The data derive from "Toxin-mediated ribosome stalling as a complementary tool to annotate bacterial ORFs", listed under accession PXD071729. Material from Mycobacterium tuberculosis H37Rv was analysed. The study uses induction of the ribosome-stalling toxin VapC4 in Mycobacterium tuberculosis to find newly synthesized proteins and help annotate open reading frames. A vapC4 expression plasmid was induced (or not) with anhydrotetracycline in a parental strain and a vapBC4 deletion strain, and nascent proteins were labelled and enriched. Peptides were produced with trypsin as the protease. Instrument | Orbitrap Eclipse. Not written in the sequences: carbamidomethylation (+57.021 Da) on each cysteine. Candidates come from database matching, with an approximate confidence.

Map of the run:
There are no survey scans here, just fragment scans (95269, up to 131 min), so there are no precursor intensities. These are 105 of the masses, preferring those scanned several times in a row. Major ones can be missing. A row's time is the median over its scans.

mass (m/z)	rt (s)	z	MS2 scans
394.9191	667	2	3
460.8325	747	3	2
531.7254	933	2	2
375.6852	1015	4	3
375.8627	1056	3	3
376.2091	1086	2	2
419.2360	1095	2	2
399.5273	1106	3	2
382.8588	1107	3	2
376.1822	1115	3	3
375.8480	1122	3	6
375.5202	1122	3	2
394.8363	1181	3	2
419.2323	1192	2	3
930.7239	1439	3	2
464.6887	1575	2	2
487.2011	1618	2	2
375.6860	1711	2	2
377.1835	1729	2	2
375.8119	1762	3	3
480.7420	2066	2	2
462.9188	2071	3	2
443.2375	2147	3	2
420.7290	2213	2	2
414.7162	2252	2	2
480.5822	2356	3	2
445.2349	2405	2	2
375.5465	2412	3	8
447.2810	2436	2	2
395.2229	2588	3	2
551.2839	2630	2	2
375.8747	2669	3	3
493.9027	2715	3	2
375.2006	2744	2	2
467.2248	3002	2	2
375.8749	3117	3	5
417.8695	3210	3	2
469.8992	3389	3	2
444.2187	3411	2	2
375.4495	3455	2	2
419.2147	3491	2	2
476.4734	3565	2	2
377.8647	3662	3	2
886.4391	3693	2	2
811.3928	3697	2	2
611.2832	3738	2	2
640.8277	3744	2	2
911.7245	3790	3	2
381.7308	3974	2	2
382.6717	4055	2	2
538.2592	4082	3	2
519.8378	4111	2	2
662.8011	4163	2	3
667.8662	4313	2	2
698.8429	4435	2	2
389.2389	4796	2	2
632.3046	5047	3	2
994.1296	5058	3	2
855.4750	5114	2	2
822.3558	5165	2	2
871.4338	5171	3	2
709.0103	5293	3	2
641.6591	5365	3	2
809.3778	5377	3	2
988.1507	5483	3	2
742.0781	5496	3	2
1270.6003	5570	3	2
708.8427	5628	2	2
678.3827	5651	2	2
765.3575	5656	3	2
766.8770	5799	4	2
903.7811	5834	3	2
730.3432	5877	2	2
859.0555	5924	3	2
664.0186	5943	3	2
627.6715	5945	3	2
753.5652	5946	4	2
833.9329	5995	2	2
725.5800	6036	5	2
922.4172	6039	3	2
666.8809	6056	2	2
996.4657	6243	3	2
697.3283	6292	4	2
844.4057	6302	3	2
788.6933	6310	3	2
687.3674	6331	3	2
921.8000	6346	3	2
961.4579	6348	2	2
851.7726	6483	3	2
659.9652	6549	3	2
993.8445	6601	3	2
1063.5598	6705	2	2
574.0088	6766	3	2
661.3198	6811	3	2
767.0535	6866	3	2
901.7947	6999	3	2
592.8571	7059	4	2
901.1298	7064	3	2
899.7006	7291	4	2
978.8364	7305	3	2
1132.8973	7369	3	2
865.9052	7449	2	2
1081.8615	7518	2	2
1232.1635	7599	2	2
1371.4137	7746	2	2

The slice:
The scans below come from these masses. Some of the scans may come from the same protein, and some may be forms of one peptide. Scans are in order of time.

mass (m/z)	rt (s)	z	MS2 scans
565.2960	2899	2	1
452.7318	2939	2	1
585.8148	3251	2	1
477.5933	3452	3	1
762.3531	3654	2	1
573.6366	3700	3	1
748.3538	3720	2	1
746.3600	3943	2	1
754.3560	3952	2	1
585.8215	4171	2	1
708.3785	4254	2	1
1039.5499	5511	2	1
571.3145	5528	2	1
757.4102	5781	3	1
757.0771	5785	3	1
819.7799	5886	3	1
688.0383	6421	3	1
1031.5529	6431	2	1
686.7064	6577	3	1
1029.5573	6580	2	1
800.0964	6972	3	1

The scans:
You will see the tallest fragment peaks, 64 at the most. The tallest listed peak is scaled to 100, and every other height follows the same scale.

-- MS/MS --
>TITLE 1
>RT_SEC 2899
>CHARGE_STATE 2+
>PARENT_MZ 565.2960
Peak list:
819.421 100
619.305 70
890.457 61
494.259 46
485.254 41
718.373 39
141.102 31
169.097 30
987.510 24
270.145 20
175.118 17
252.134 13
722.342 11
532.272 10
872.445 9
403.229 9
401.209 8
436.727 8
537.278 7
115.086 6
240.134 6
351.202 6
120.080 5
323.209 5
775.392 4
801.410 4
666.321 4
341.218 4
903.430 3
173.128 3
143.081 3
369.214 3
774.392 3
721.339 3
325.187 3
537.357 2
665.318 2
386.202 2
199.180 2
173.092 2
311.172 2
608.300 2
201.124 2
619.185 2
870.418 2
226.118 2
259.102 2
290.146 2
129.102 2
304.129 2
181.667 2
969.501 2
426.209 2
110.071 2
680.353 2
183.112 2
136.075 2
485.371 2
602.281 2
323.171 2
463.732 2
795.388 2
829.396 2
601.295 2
Fragment matches: 115.086 = a2, 141.102 = int AP-CO, 143.081 = b2, 169.097 = int AP, 173.092 = int AT, 173.128 = int TV-CO, 175.118 = y1, 183.112 = int TV-H2O, 201.124 = int TV, 240.134 = b3, 252.134 = int PAT-H2O, 270.145 = int PAT, 290.146 = y2, 311.172 = b4, 369.214 = int PATV, 386.202 = y3-NH3, 401.209 = y7-H2O++, 403.229 = y3, 436.727 = y8-H2O++, 485.254 = y9-H2O++, 494.259 = y9++, 532.272 = y4, 601.295 = y5-H2O, 602.281 = y5-NH3, 619.305 = y5, 718.373 = y6, 801.410 = y7-H2O, 819.421 = y7, 872.445 = y8-H2O, 890.457 = y8, 969.501 = y9-H2O, 987.510 = y9
Putative peptide: AAPATVSELDR
Conf.: 99%

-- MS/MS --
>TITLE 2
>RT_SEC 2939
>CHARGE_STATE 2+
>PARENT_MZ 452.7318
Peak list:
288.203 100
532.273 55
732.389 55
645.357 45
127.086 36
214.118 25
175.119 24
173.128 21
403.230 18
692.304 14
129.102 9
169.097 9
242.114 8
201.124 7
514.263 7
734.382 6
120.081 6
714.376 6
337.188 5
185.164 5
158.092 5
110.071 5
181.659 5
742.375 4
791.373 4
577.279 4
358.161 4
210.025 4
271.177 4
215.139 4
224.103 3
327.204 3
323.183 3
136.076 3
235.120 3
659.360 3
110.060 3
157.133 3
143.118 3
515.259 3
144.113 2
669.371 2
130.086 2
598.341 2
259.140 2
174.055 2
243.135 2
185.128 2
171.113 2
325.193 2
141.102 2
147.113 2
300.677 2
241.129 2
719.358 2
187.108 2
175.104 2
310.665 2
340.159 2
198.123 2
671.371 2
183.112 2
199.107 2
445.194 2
Fragment matches: 158.092 = y1-NH3, 175.119 = y1, 185.164 = a2, 577.279 = y4, 692.304 = y5, 791.373 = y6
Putative peptide: LVDLCER
Conf.: 85%

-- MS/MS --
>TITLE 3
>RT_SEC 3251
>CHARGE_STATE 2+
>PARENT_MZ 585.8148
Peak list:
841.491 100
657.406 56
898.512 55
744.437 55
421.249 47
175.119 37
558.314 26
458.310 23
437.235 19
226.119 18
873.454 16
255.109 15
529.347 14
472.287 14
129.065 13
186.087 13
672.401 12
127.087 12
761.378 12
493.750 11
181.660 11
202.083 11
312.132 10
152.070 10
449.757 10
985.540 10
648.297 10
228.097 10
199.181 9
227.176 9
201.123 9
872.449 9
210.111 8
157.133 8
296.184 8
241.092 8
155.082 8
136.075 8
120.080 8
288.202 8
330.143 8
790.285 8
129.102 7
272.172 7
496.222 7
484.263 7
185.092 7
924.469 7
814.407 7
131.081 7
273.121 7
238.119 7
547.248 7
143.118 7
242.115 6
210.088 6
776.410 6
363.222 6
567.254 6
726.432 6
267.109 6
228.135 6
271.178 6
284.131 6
Fragment matches: 127.087 = int GP-CO, 129.065 = b2, 155.082 = int GP, 175.119 = y1, 185.092 = int PS, 186.087 = b3, 199.181 = int LL-CO, 202.083 = int GGS, 227.176 = int LL, 242.115 = int SGP, 255.109 = b4-H2O, 271.178 = y2-NH3, 273.121 = b4, 288.202 = y2, 312.132 = b5-H2O, 330.143 = b5, 421.249 = y9++, 449.757 = y10++, 458.310 = y4, 529.347 = y5, 567.254 = b8-H2O, 657.406 = y7, 726.432 = y8-H2O, 744.437 = y8, 841.491 = y9, 898.512 = y10, 985.540 = y11
Putative peptide: AGGSGPSAGAGLLR
Conf.: 99%

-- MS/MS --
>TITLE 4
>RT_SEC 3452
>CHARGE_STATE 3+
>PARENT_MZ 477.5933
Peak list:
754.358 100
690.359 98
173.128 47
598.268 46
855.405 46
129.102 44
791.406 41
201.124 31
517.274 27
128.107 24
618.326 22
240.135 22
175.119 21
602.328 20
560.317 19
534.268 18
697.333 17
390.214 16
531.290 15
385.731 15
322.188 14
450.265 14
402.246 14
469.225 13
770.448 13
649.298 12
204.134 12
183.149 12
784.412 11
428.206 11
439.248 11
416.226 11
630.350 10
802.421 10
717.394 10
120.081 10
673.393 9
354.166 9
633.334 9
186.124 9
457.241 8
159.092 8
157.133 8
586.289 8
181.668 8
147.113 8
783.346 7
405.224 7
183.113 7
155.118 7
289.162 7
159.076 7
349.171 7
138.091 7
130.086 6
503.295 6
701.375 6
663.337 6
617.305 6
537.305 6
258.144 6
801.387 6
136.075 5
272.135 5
Fragment matches: 129.102 = y1-H2O, 130.086 = y1-NH3, 147.113 = y1, 159.092 = immonium W, 186.124 = y2-H2O, 204.134 = y2, 390.214 = y3, 439.248 = y12+++, 457.241 = b5, 503.295 = y4, 537.305 = y9++, 586.289 = b6, 618.326 = y5, 717.394 = y6
Putative peptide: DGGKVEKVDIWGK
Conf.: 90%
Looks chimeric with: RQPFTATITGSPR, charge 3, m/z 477.93; its peaks: 175.119 = y1, 416.226 = y4, 517.274 = y5, 701.375 = b6, 802.421 = b7

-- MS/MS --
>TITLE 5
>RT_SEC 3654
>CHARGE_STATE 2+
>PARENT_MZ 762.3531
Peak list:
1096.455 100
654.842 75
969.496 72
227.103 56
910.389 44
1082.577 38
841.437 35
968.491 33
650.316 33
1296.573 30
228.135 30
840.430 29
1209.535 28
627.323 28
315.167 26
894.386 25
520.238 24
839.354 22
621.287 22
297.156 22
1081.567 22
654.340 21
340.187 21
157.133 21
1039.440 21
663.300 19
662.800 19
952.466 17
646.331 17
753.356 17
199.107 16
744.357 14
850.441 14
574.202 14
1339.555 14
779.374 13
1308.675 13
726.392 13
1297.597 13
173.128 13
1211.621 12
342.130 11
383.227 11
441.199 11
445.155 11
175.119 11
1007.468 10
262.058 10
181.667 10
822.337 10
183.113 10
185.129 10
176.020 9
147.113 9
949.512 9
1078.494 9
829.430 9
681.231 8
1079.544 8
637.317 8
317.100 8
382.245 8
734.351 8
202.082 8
Fragment matches: 147.113 = y1, 202.082 = int GGS, 228.135 = b2, 297.156 = b3-H2O, 315.167 = b3, 520.238 = y6, 621.287 = y7, 753.356 = precursor-H2O++, 822.337 = y8-NH3, 839.354 = y8, 910.389 = y9, 1039.440 = y10, 1096.455 = y11, 1209.535 = y12, 1296.573 = y13
Putative peptide: LNSLGEAW[+31.9898]TGGGSDK
Conf.: 90%

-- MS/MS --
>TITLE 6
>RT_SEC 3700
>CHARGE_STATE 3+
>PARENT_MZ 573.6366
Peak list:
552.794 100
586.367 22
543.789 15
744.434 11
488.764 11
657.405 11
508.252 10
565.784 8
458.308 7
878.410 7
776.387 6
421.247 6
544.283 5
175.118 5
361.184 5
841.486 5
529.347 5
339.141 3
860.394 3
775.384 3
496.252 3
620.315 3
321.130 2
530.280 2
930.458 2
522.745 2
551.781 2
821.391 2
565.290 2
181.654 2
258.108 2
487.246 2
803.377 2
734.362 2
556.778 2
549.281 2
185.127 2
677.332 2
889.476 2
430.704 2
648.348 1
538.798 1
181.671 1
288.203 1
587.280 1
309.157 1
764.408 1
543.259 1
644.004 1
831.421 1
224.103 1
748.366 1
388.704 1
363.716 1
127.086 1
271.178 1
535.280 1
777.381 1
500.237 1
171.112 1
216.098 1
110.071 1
Relative to scan 3, the neutral mass is about 548.27 Da heavier. Recurring here: scan 3's y1, y2, y4, y5, y7, y8, y9 and y9++. Moved by the same mass: that scan's b2 to 677.332 (b7 here), b3 to 734.362 (b8 here), b4 to 821.391 (b9 here), b5 to 878.410 (b10 here).
Fragment matches: 110.071 = immonium H, 175.118 = y1, 216.098 = int SAG, 271.178 = y2-NH3, 288.203 = y2, 321.130 = b3-H2O, 339.141 = b3, 363.716 = y8-H2O++, 421.247 = y9++, 430.704 = b10-H2O++, 458.308 = y4, 522.745 = b12-H2O++, 529.347 = y5, 549.281 = b5, 586.367 = y6, 620.315 = b6, 657.405 = y7, 677.332 = b7, 734.362 = b8, 744.434 = y8, 803.377 = b9-H2O, 821.391 = b9, 841.486 = y9, 860.394 = b10-H2O, 878.410 = b10
Putative peptide: SNHPLAGGSGPSAGAGLLR
Conf.: 99%

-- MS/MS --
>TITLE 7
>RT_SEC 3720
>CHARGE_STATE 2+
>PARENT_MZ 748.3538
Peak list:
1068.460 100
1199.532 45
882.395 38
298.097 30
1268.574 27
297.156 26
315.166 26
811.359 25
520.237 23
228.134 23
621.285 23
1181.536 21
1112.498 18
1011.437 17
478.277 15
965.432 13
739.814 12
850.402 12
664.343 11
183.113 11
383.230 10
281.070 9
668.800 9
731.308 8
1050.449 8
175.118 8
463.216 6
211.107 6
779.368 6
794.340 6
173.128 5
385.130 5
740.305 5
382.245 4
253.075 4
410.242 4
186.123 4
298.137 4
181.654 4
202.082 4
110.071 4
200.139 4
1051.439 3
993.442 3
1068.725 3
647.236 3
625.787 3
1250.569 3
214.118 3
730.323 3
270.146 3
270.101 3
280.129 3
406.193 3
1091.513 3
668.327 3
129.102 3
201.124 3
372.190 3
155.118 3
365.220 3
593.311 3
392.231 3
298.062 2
Compared with scan 5, the neutral mass is about 28.00 Da lighter. Shared peaks include that scan's b2, b3, y6 and y7. Moved by the same mass: that scan's y8 to 811.359, y9 to 882.395, y10 to 1011.437, y11 to 1068.460, y12 to 1181.536.
Fragment matches: 129.102 = y1-H2O, 173.128 = int SL-CO, 183.113 = int SL-H2O, 200.139 = a2, 201.124 = int SL, 202.082 = int NS, 211.107 = b2-NH3, 228.134 = b2, 297.156 = b3-H2O, 298.137 = b3-NH3, 315.166 = b3, 372.190 = int NSLG, 406.193 = y4, 410.242 = b4-H2O, 463.216 = y5, 520.237 = y6, 621.285 = y7, 625.787 = y13-H2O++, 668.327 = b7-NH3, 811.359 = y8, 882.395 = y9, 1011.437 = y10, 1050.449 = y11-H2O, 1051.439 = y11-NH3, 1068.460 = y11, 1181.536 = y12, 1250.569 = y13-H2O, 1268.574 = y13
Putative peptide: LNSLGEAW[+3.9949]TGGGSDK
Conf.: 90%

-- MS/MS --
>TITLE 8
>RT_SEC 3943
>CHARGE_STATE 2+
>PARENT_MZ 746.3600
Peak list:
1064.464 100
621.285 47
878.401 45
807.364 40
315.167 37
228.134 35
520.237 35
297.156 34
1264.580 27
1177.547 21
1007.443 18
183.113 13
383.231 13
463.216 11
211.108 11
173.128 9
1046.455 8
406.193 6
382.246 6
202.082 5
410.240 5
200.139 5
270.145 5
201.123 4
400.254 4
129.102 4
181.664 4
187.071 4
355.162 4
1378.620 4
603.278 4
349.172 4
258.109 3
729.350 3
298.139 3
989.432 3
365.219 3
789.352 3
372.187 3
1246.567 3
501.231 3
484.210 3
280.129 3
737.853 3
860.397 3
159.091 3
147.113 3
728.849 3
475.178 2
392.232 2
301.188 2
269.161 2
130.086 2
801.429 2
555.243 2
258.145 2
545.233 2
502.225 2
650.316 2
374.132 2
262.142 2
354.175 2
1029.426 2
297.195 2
Against scan 7, this peptide measures about 3.99 Da lighter. Recurring here: scan 7's b2, b3, y4, y5, y6 and y7. Moved by the same mass: that scan's y8 to 807.364, y9 to 878.401, y10 to 1007.443, y11 to 1064.464, y12 to 1177.547.
Fragment matches: 129.102 = y1-H2O, 130.086 = y1-NH3, 147.113 = y1, 159.091 = immonium W, 173.128 = int SL-CO, 183.113 = int SL-H2O, 187.071 = int GE, 200.139 = a2, 201.123 = int SL, 202.082 = int NS, 211.108 = b2-NH3, 228.134 = b2, 258.109 = int GEA, 258.145 = int SLG, 262.142 = y2, 297.156 = b3-H2O, 298.139 = b3-NH3, 315.167 = b3, 349.172 = y3, 372.187 = int NSLG, 406.193 = y4, 410.240 = b4-H2O, 463.216 = y5, 502.225 = y6-H2O, 520.237 = y6, 603.278 = y7-H2O, 621.285 = y7, 789.352 = y8-H2O, 807.364 = y8, 860.397 = y9-H2O, 878.401 = y9, 989.432 = y10-H2O, 1007.443 = y10, 1046.455 = y11-H2O, 1064.464 = y11, 1177.547 = y12, 1246.567 = y13-H2O, 1264.580 = y13, 1378.620 = y14
Putative peptide: LNSLGEAWTGGGSDK
Conf.: 99%

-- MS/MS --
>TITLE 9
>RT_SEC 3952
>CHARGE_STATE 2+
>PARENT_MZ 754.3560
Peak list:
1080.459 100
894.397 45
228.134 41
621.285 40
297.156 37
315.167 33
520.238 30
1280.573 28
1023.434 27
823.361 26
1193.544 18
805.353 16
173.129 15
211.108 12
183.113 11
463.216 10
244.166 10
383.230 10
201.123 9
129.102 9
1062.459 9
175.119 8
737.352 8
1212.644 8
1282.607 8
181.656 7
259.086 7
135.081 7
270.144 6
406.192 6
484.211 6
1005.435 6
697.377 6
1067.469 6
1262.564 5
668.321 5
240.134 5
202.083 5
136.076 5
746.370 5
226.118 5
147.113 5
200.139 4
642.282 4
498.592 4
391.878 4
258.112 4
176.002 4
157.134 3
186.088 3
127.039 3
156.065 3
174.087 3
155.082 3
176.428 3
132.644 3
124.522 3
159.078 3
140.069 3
Compared with scan 8, this peptide measures about 15.99 Da heavier. Shared peaks include scan 8's b2, b3, y1, y4, y5, y6 and y7. Shifted by that mass: scan 8's y8 to 823.361, y9 to 894.397, y10 to 1023.434, y11 to 1080.459, y12 to 1193.544.
Fragment matches: 129.102 = y1-H2O, 147.113 = y1, 159.078 = int TG, 173.129 = int SL-CO, 174.087 = int NS-CO, 183.113 = int SL-H2O, 200.139 = a2, 201.123 = int SL, 202.083 = int NS, 211.108 = b2-NH3, 228.134 = b2, 297.156 = b3-H2O, 315.167 = b3, 406.192 = y4, 463.216 = y5, 520.238 = y6, 621.285 = y7, 668.321 = b7-NH3, 805.353 = y8-H2O, 823.361 = y8, 894.397 = y9, 1005.435 = y10-H2O, 1023.434 = y10, 1062.459 = y11-H2O, 1080.459 = y11, 1193.544 = y12, 1262.564 = y13-H2O, 1280.573 = y13
Putative peptide: LNSLGEAW[+15.9949]TGGGSDK
Conf.: 90%

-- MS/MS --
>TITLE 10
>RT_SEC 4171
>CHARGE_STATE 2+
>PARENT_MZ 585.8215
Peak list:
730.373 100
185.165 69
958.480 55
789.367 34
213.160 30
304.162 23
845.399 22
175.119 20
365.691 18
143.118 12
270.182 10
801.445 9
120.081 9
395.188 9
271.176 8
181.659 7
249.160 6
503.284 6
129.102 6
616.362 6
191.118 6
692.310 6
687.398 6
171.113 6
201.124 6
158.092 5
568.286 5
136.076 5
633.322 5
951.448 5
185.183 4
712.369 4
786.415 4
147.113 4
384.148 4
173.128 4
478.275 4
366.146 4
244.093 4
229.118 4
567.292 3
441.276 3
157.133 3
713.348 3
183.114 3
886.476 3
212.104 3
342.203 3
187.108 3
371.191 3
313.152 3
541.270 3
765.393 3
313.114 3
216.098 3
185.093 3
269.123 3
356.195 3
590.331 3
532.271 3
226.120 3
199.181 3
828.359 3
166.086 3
Fragment matches: 158.092 = y1-NH3, 175.119 = y1, 185.165 = a2, 201.124 = int LD-CO, 213.160 = b2, 229.118 = int LD, 304.162 = y2, 342.203 = int ILD, 365.691 = y6++, 532.271 = y4, 633.322 = y5, 712.369 = y6-H2O, 713.348 = y6-NH3, 730.373 = y6, 845.399 = y7, 958.480 = y8
Putative peptide: VILDPTLDER
Conf.: 99%

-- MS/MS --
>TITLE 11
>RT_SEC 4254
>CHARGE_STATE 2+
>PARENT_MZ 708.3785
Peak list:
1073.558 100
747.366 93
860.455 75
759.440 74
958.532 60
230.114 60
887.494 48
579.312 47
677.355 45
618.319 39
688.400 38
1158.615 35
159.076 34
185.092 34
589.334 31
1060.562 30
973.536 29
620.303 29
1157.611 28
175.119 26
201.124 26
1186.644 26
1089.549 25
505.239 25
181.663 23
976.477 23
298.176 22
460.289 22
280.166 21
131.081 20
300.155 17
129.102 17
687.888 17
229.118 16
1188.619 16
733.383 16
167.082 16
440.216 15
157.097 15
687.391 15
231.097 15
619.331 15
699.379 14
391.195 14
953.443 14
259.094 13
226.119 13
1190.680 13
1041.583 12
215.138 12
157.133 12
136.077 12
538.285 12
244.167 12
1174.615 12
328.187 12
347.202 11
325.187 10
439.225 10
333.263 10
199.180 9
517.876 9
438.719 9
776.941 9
Fragment matches: 131.081 = a2, 159.076 = b2, 175.119 = y1, 230.114 = b3, 300.155 = int ALD, 325.187 = b4-H2O, 347.202 = y3, 440.216 = b5-H2O, 460.289 = y4, 589.334 = y5, 688.400 = y6, 699.379 = precursor-H2O++, 759.440 = y7, 887.494 = y8, 958.532 = y9, 1073.558 = y10, 1186.644 = y11
Putative peptide: SAALDAQAVELTAR
Conf.: 99%

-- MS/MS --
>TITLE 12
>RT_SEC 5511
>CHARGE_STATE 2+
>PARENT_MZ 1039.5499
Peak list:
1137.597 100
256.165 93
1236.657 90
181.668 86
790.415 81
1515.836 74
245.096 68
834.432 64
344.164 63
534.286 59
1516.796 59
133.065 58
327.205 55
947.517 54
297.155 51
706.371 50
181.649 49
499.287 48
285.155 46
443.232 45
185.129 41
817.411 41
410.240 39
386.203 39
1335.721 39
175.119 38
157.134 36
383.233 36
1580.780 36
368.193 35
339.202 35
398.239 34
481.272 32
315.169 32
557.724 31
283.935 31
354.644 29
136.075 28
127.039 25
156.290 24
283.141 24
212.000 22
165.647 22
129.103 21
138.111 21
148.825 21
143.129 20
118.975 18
Fragment matches: 129.103 = y1-H2O, 157.134 = a2, 185.129 = b2, 245.096 = int PM[+15.9949], 256.165 = b3, 327.205 = b4, 344.164 = int PM[+15.9949]V, 398.239 = b5, 443.232 = int PM[+15.9949]VV, 481.272 = b6-H2O, 499.287 = b6, 534.286 = y5, 706.371 = y7, 790.415 = y14++, 817.411 = y8-NH3, 834.432 = y8, 947.517 = y9, 1137.597 = y10, 1236.657 = y11, 1335.721 = y12
Putative peptide: ALAAATPM[+15.9949]VVW[+3.9949]LQTASTQAK
Conf.: 90%

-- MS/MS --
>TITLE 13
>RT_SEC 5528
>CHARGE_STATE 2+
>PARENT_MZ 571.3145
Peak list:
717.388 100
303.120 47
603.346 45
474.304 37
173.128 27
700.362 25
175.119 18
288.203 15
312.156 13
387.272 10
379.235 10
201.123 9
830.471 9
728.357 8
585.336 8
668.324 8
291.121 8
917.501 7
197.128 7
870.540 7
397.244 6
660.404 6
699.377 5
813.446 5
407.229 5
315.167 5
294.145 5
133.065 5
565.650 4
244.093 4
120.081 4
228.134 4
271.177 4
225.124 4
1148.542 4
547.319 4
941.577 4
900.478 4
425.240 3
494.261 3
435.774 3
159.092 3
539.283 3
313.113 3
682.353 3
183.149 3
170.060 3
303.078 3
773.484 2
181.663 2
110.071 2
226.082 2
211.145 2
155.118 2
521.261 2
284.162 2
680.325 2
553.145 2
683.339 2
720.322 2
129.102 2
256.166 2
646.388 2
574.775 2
Fragment matches: 173.128 = int LS-CO, 175.119 = y1, 197.128 = a2, 201.123 = int LS, 225.124 = b2, 226.082 = int NE-H2O, 228.134 = int LN, 244.093 = int NE, 271.177 = y2-NH3, 284.162 = a3, 288.203 = y2, 294.145 = b3-H2O, 312.156 = b3, 315.167 = int SLN, 387.272 = y3, 397.244 = a4, 407.229 = b4-H2O, 425.240 = b4, 474.304 = y4, 539.283 = b5, 585.336 = y5-H2O, 603.346 = y5, 668.324 = b6, 699.377 = y6-H2O, 700.362 = y6-NH3, 717.388 = y6, 813.446 = y7-NH3, 830.471 = y7, 900.478 = y8-NH3, 917.501 = y8
Putative peptide: [-17.0265]-QLSLNESVLR
Conf.: 99%

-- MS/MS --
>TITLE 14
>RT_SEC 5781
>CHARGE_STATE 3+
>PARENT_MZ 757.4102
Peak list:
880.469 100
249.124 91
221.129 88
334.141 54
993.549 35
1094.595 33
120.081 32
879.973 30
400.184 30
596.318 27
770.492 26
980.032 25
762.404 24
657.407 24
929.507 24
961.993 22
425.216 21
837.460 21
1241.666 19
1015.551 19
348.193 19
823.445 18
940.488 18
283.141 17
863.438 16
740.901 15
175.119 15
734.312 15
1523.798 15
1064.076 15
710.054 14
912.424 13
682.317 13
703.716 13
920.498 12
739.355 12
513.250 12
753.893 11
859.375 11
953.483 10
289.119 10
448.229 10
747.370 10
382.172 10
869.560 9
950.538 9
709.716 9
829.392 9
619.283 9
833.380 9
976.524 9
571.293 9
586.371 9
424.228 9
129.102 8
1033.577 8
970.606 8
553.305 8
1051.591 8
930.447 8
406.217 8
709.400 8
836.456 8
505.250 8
Fragment matches: 175.119 = y1, 709.716 = y19+++, 710.054 = y19+++ isotope, 836.456 = y14++, 879.973 = y15++, 880.469 = y15++ isotope, 920.498 = y16-H2O++, 929.507 = y16++, 980.032 = y17++, 1015.551 = y18++, 1064.076 = y19++
Putative peptide: AAPATVSELDRQLSLNESVLR selected as M+1
Conf.: 90%

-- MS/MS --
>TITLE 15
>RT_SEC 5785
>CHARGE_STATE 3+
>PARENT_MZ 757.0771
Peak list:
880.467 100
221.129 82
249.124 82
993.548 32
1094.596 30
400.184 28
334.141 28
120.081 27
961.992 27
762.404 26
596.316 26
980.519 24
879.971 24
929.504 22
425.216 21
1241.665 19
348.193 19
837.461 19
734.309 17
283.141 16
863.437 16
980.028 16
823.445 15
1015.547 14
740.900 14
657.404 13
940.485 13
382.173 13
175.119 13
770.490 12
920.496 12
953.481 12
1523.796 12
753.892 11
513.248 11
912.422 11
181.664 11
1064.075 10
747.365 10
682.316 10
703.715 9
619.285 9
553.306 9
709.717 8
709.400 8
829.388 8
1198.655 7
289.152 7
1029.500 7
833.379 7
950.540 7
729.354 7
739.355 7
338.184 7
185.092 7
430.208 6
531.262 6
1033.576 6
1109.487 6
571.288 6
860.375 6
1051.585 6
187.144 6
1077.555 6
Fragment matches: 175.119 = y1, 709.717 = y19+++, 879.971 = y15++, 920.496 = y16-H2O++, 929.504 = y16++, 980.028 = y17++, 1015.547 = y18++, 1064.075 = y19++
Putative peptide: AAPATVSELDRQLSLNESVLR
Conf.: 90%

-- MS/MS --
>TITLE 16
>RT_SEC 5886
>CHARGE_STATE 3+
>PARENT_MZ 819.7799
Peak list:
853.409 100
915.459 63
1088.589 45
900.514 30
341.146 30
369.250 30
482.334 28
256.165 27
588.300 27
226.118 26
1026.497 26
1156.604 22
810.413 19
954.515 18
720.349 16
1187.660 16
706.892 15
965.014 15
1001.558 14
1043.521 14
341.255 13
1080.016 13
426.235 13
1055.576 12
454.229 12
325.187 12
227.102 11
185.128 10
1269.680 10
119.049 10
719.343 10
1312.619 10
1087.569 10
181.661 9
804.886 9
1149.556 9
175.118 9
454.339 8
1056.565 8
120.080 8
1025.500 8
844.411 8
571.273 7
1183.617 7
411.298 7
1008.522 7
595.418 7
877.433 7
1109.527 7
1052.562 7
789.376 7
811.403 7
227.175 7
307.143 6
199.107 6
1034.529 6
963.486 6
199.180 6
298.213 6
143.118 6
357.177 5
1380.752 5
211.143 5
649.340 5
Fragment matches: 143.118 = a2, 175.118 = y1, 1008.522 = y22++, 1087.569 = y24++, 1156.604 = b12-H2O, 1269.680 = b13-H2O, 1380.752 = y16
Putative peptide: GLLGTSPLSNHPLAGGSGPSAGAGLLR
Conf.: 60%
Looks chimeric with: IAALLIQPVMPESAGK, charge 2, m/z 819.47; its peaks: 185.128 = b2, 256.165 = b3, 369.250 = b4, 482.334 = b5, 588.300 = y6, 595.418 = b6, 915.459 = y9, 1043.521 = y10

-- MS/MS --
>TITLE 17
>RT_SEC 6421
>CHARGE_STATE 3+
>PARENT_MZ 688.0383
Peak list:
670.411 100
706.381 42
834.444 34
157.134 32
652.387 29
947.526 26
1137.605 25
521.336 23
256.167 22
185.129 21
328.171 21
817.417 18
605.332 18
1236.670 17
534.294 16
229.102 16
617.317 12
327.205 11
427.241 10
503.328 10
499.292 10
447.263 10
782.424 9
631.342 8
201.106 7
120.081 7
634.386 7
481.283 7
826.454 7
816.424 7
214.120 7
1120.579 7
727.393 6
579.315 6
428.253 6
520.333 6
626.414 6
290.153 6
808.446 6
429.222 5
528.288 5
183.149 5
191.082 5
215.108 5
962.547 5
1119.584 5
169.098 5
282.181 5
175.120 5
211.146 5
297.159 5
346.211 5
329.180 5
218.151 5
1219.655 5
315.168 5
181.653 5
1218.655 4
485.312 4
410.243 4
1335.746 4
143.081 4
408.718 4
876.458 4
Compared with scan 12, this peptide measures about 15.99 Da lighter. Recurring here: scan 12's b6, y5, y7, y8, y9, y10, y11 and y12. Shifted by that mass, divided by the ion's charge: scan 12's y14++ to 782.424.
Fragment matches: 143.081 = int AA, 157.134 = a2, 185.129 = b2, 201.106 = int PM-CO, 214.120 = int AAA, 218.151 = y2, 229.102 = int PM, 256.167 = b3, 290.153 = int VW[+3.9949], 315.168 = int AAAT, 327.205 = b4, 328.171 = int PMV, 329.180 = y3-NH3, 346.211 = y3, 408.718 = y8-H2O++, 427.241 = int PMVV, 429.222 = int TPMV, 447.263 = y4, 481.283 = b6-H2O, 499.292 = b6, 534.294 = y5, 605.332 = y6, 617.317 = int PMVVW[+3.9949], 706.381 = y7, 727.393 = b8, 782.424 = y14++, 808.446 = b9-H2O, 816.424 = y8-H2O, 817.417 = y8-NH3, 826.454 = b9, 834.444 = y8, 947.526 = y9, 1119.584 = y10-H2O, 1120.579 = y10-NH3, 1137.605 = y10, 1218.655 = y11-H2O, 1219.655 = y11-NH3, 1236.670 = y11, 1335.746 = y12
Putative peptide: ALAAATPMVVW[+3.9949]LQTASTQAK
Conf.: 90%

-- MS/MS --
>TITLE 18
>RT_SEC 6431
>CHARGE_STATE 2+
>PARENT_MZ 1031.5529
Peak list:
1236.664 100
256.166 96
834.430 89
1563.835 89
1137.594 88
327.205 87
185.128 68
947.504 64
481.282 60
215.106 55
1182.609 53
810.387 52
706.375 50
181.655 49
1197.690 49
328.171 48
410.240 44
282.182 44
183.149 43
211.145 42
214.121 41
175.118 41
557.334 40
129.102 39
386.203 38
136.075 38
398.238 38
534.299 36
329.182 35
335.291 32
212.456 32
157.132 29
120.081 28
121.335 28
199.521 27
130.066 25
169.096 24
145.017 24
The same neutral mass as scan 17, at another charge and at about the same time. The peaks in common include scan 17's b2, b3, b4, y7, y8, y9, y10 and y11.
Fragment matches: 129.102 = y1-H2O, 157.132 = a2, 185.128 = b2, 214.121 = int AAA, 256.166 = b3, 327.205 = b4, 328.171 = int PMV, 329.182 = y3-NH3, 398.238 = b5, 481.282 = b6-H2O, 706.375 = y7, 834.430 = y8, 947.504 = y9, 1137.594 = y10, 1236.664 = y11, 1563.835 = y14
Putative peptide: ALAAATPMVVW[+3.9949]LQTASTQAK
Conf.: 90%

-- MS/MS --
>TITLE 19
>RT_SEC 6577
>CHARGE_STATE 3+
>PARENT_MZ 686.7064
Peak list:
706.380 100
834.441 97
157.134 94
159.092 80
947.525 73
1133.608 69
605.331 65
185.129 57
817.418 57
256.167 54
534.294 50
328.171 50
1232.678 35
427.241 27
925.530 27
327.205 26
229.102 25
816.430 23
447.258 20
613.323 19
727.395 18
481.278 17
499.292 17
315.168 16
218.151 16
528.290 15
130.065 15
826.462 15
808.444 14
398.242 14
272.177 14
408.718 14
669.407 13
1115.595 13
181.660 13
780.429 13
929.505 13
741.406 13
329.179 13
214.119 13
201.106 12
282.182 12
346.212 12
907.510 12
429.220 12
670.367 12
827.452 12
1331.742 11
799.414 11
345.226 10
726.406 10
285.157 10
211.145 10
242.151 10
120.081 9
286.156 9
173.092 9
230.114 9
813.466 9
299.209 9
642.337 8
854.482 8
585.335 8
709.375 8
Compared with scan 18, the neutral mass is about 3.99 Da lighter. Recurring here: that scan's b2, b3, b4, b5, y7, y8 and y9. Moved by the same mass: scan 18's y10 to 1133.608, y11 to 1232.678.
Fragment matches: 157.134 = a2, 159.092 = immonium W, 173.092 = int AT, 185.129 = b2, 201.106 = int PM-CO, 214.119 = int AAA, 218.151 = y2, 229.102 = int PM, 230.114 = int QT, 242.151 = int LQ, 256.167 = b3, 286.156 = int VW, 299.209 = a4, 315.168 = int AAAT, 327.205 = b4, 328.171 = int PMV, 329.179 = y3-NH3, 346.212 = y3, 398.242 = b5, 408.718 = y8-H2O++, 427.241 = int PMVV, 429.220 = int TPMV, 447.258 = y4, 481.278 = b6-H2O, 499.292 = b6, 534.294 = y5, 605.331 = y6, 613.323 = int PMVVW, 706.380 = y7, 709.375 = b8-H2O, 726.406 = int PMVVWL, 727.395 = b8, 780.429 = y14++, 808.444 = b9-H2O, 816.430 = y8-H2O, 817.418 = y8-NH3, 826.462 = b9, 834.441 = y8, 907.510 = b10-H2O, 925.530 = b10, 929.505 = y9-H2O, 947.525 = y9, 1115.595 = y10-H2O, 1133.608 = y10, 1232.678 = y11, 1331.742 = y12
Putative peptide: ALAAATPMVVWLQTASTQAK
Conf.: 99%

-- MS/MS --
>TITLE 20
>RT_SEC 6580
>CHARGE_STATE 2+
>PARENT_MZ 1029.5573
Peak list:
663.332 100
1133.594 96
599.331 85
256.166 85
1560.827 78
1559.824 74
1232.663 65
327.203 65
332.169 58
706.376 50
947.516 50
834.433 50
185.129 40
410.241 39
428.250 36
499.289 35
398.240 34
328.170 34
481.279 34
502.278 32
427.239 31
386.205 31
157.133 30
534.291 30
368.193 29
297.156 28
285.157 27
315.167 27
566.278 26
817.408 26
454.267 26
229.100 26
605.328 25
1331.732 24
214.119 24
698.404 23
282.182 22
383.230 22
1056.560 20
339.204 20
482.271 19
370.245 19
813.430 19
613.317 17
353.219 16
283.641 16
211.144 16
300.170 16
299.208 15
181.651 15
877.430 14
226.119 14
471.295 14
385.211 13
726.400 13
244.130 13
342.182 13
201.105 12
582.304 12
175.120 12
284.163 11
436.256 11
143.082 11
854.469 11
Same neutral mass as scan 19, at another charge and at about the same time. The peaks in common include scan 19's y5, y6, y7, y8, y9, y10, y11 and y12.
Fragment matches: 143.082 = int AA, 157.133 = a2, 185.129 = b2, 201.105 = int PM-CO, 214.119 = int AAA, 226.119 = int AAT-H2O, 229.100 = int PM, 244.130 = int AAT, 256.166 = b3, 299.208 = a4, 300.170 = int WL, 315.167 = int AAAT, 327.203 = b4, 328.170 = int PMV, 370.245 = a5, 398.240 = b5, 427.239 = int PMVV, 471.295 = a6, 481.279 = b6-H2O, 499.289 = b6, 534.291 = y5, 605.328 = y6, 613.317 = int PMVVW, 706.376 = y7, 726.400 = int PMVVWL, 817.408 = y8-NH3, 834.433 = y8, 947.516 = y9, 1133.594 = y10, 1232.663 = y11, 1331.732 = y12, 1559.824 = y14, 1560.827 = y14 isotope
Putative peptide: ALAAATPMVVWLQTASTQAK
Conf.: 99%

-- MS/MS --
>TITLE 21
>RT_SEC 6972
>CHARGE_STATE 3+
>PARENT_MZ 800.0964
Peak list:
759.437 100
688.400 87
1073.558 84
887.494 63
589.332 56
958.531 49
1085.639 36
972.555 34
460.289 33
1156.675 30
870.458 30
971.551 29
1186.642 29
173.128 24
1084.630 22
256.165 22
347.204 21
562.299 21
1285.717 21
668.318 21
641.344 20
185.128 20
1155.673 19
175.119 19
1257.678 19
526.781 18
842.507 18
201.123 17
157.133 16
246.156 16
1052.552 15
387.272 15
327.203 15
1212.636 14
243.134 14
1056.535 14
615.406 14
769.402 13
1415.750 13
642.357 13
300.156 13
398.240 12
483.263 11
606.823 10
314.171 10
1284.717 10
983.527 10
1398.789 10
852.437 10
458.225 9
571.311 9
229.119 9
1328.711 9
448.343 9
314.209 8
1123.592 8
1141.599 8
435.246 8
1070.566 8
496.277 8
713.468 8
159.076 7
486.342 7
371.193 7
Compared with scan 11, the neutral mass is about 982.52 Da heavier. Shared peaks include that scan's y4, y5, y6, y7, y8, y9, y10 and y11. Shifted by that mass: that scan's b2 to 1141.599 (b12 here), b3 to 1212.636 (b13 here).
Fragment matches: 157.133 = a2, 159.076 = int SA, 173.128 = int LS-CO, 175.119 = y1, 185.128 = b2, 201.123 = int LS, 229.119 = int LD, 243.134 = int EL, 246.156 = y2, 256.165 = b3, 300.156 = int ALD, 327.203 = b4, 347.204 = y3, 371.193 = int AALD, 398.240 = b5, 435.246 = y8-H2O++, 460.289 = y4, 589.332 = y5, 641.344 = b7, 688.400 = y6, 759.437 = y7, 769.402 = b8, 852.437 = b9-H2O, 887.494 = y8, 958.531 = y9, 983.527 = b10, 1052.552 = b11-H2O, 1056.535 = y10-NH3, 1070.566 = b11, 1073.558 = y10, 1123.592 = b12-H2O, 1141.599 = b12, 1186.642 = y11, 1212.636 = b13, 1257.678 = y12, 1328.711 = y13, 1415.750 = y14
Putative peptide: LAAAAGWQTLSAALDAQAVELTAR
Conf.: 99%

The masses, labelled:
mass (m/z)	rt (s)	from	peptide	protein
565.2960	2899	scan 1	AAPATVSELDR	rpsF
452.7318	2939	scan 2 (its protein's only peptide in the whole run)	LVDLCER	Probable transcriptional regulatory protein (O06806) (rests on one peptide)
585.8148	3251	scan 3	AGGSGPSAGAGLLR	PPE68
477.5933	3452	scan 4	DGGKVEKVDIWGK	rpsF
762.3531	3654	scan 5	LNSLGEAW[+31.9898]TGGGSDK	PPE68
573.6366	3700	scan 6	SNHPLAGGSGPSAGAGLLR	PPE68
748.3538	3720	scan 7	LNSLGEAW[+3.9949]TGGGSDK	PPE68
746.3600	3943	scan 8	LNSLGEAWTGGGSDK	PPE68
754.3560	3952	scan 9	LNSLGEAW[+15.9949]TGGGSDK	PPE68
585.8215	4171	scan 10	VILDPTLDER	rpsF
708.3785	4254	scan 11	SAALDAQAVELTAR	PPE68
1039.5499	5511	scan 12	ALAAATPM[+15.9949]VVW[+3.9949]LQTASTQAK	PPE68
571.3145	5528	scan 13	[-17.0265]-QLSLNESVLR	rpsF
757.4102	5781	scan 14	AAPATVSELDRQLSLNESVLR selected as M+1	rpsF
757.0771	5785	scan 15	AAPATVSELDRQLSLNESVLR	rpsF
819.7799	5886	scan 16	GLLGTSPLSNHPLAGGSGPSAGAGLLR (uncertain)	PPE68, if the peptide is right
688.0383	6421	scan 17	ALAAATPMVVW[+3.9949]LQTASTQAK	PPE68
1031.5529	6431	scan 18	ALAAATPMVVW[+3.9949]LQTASTQAK	PPE68
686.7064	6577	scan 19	ALAAATPMVVWLQTASTQAK	PPE68
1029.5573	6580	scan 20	ALAAATPMVVWLQTASTQAK	PPE68
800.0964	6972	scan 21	LAAAAGWQTLSAALDAQAVELTAR	PPE68

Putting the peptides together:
- Scans 1, 4, 10, 13, 14 and 15: 5 peptides of Small ribosomal subunit protein bS6 (rpsF, P9WH31). These scans cover residues 8-17, 33-45 and 67-87 of its 96 residues.
- Scans 3, 5, 6, 7, 8, 9, 11, 12, 17, 18, 19, 20 and 21: 6 peptides of PPE family immunomodulator PPE68 (PPE68, P9WHW9). These scans cover residues 25-83 and 261-279 of its 368 residues. Scan 16 may belong here too.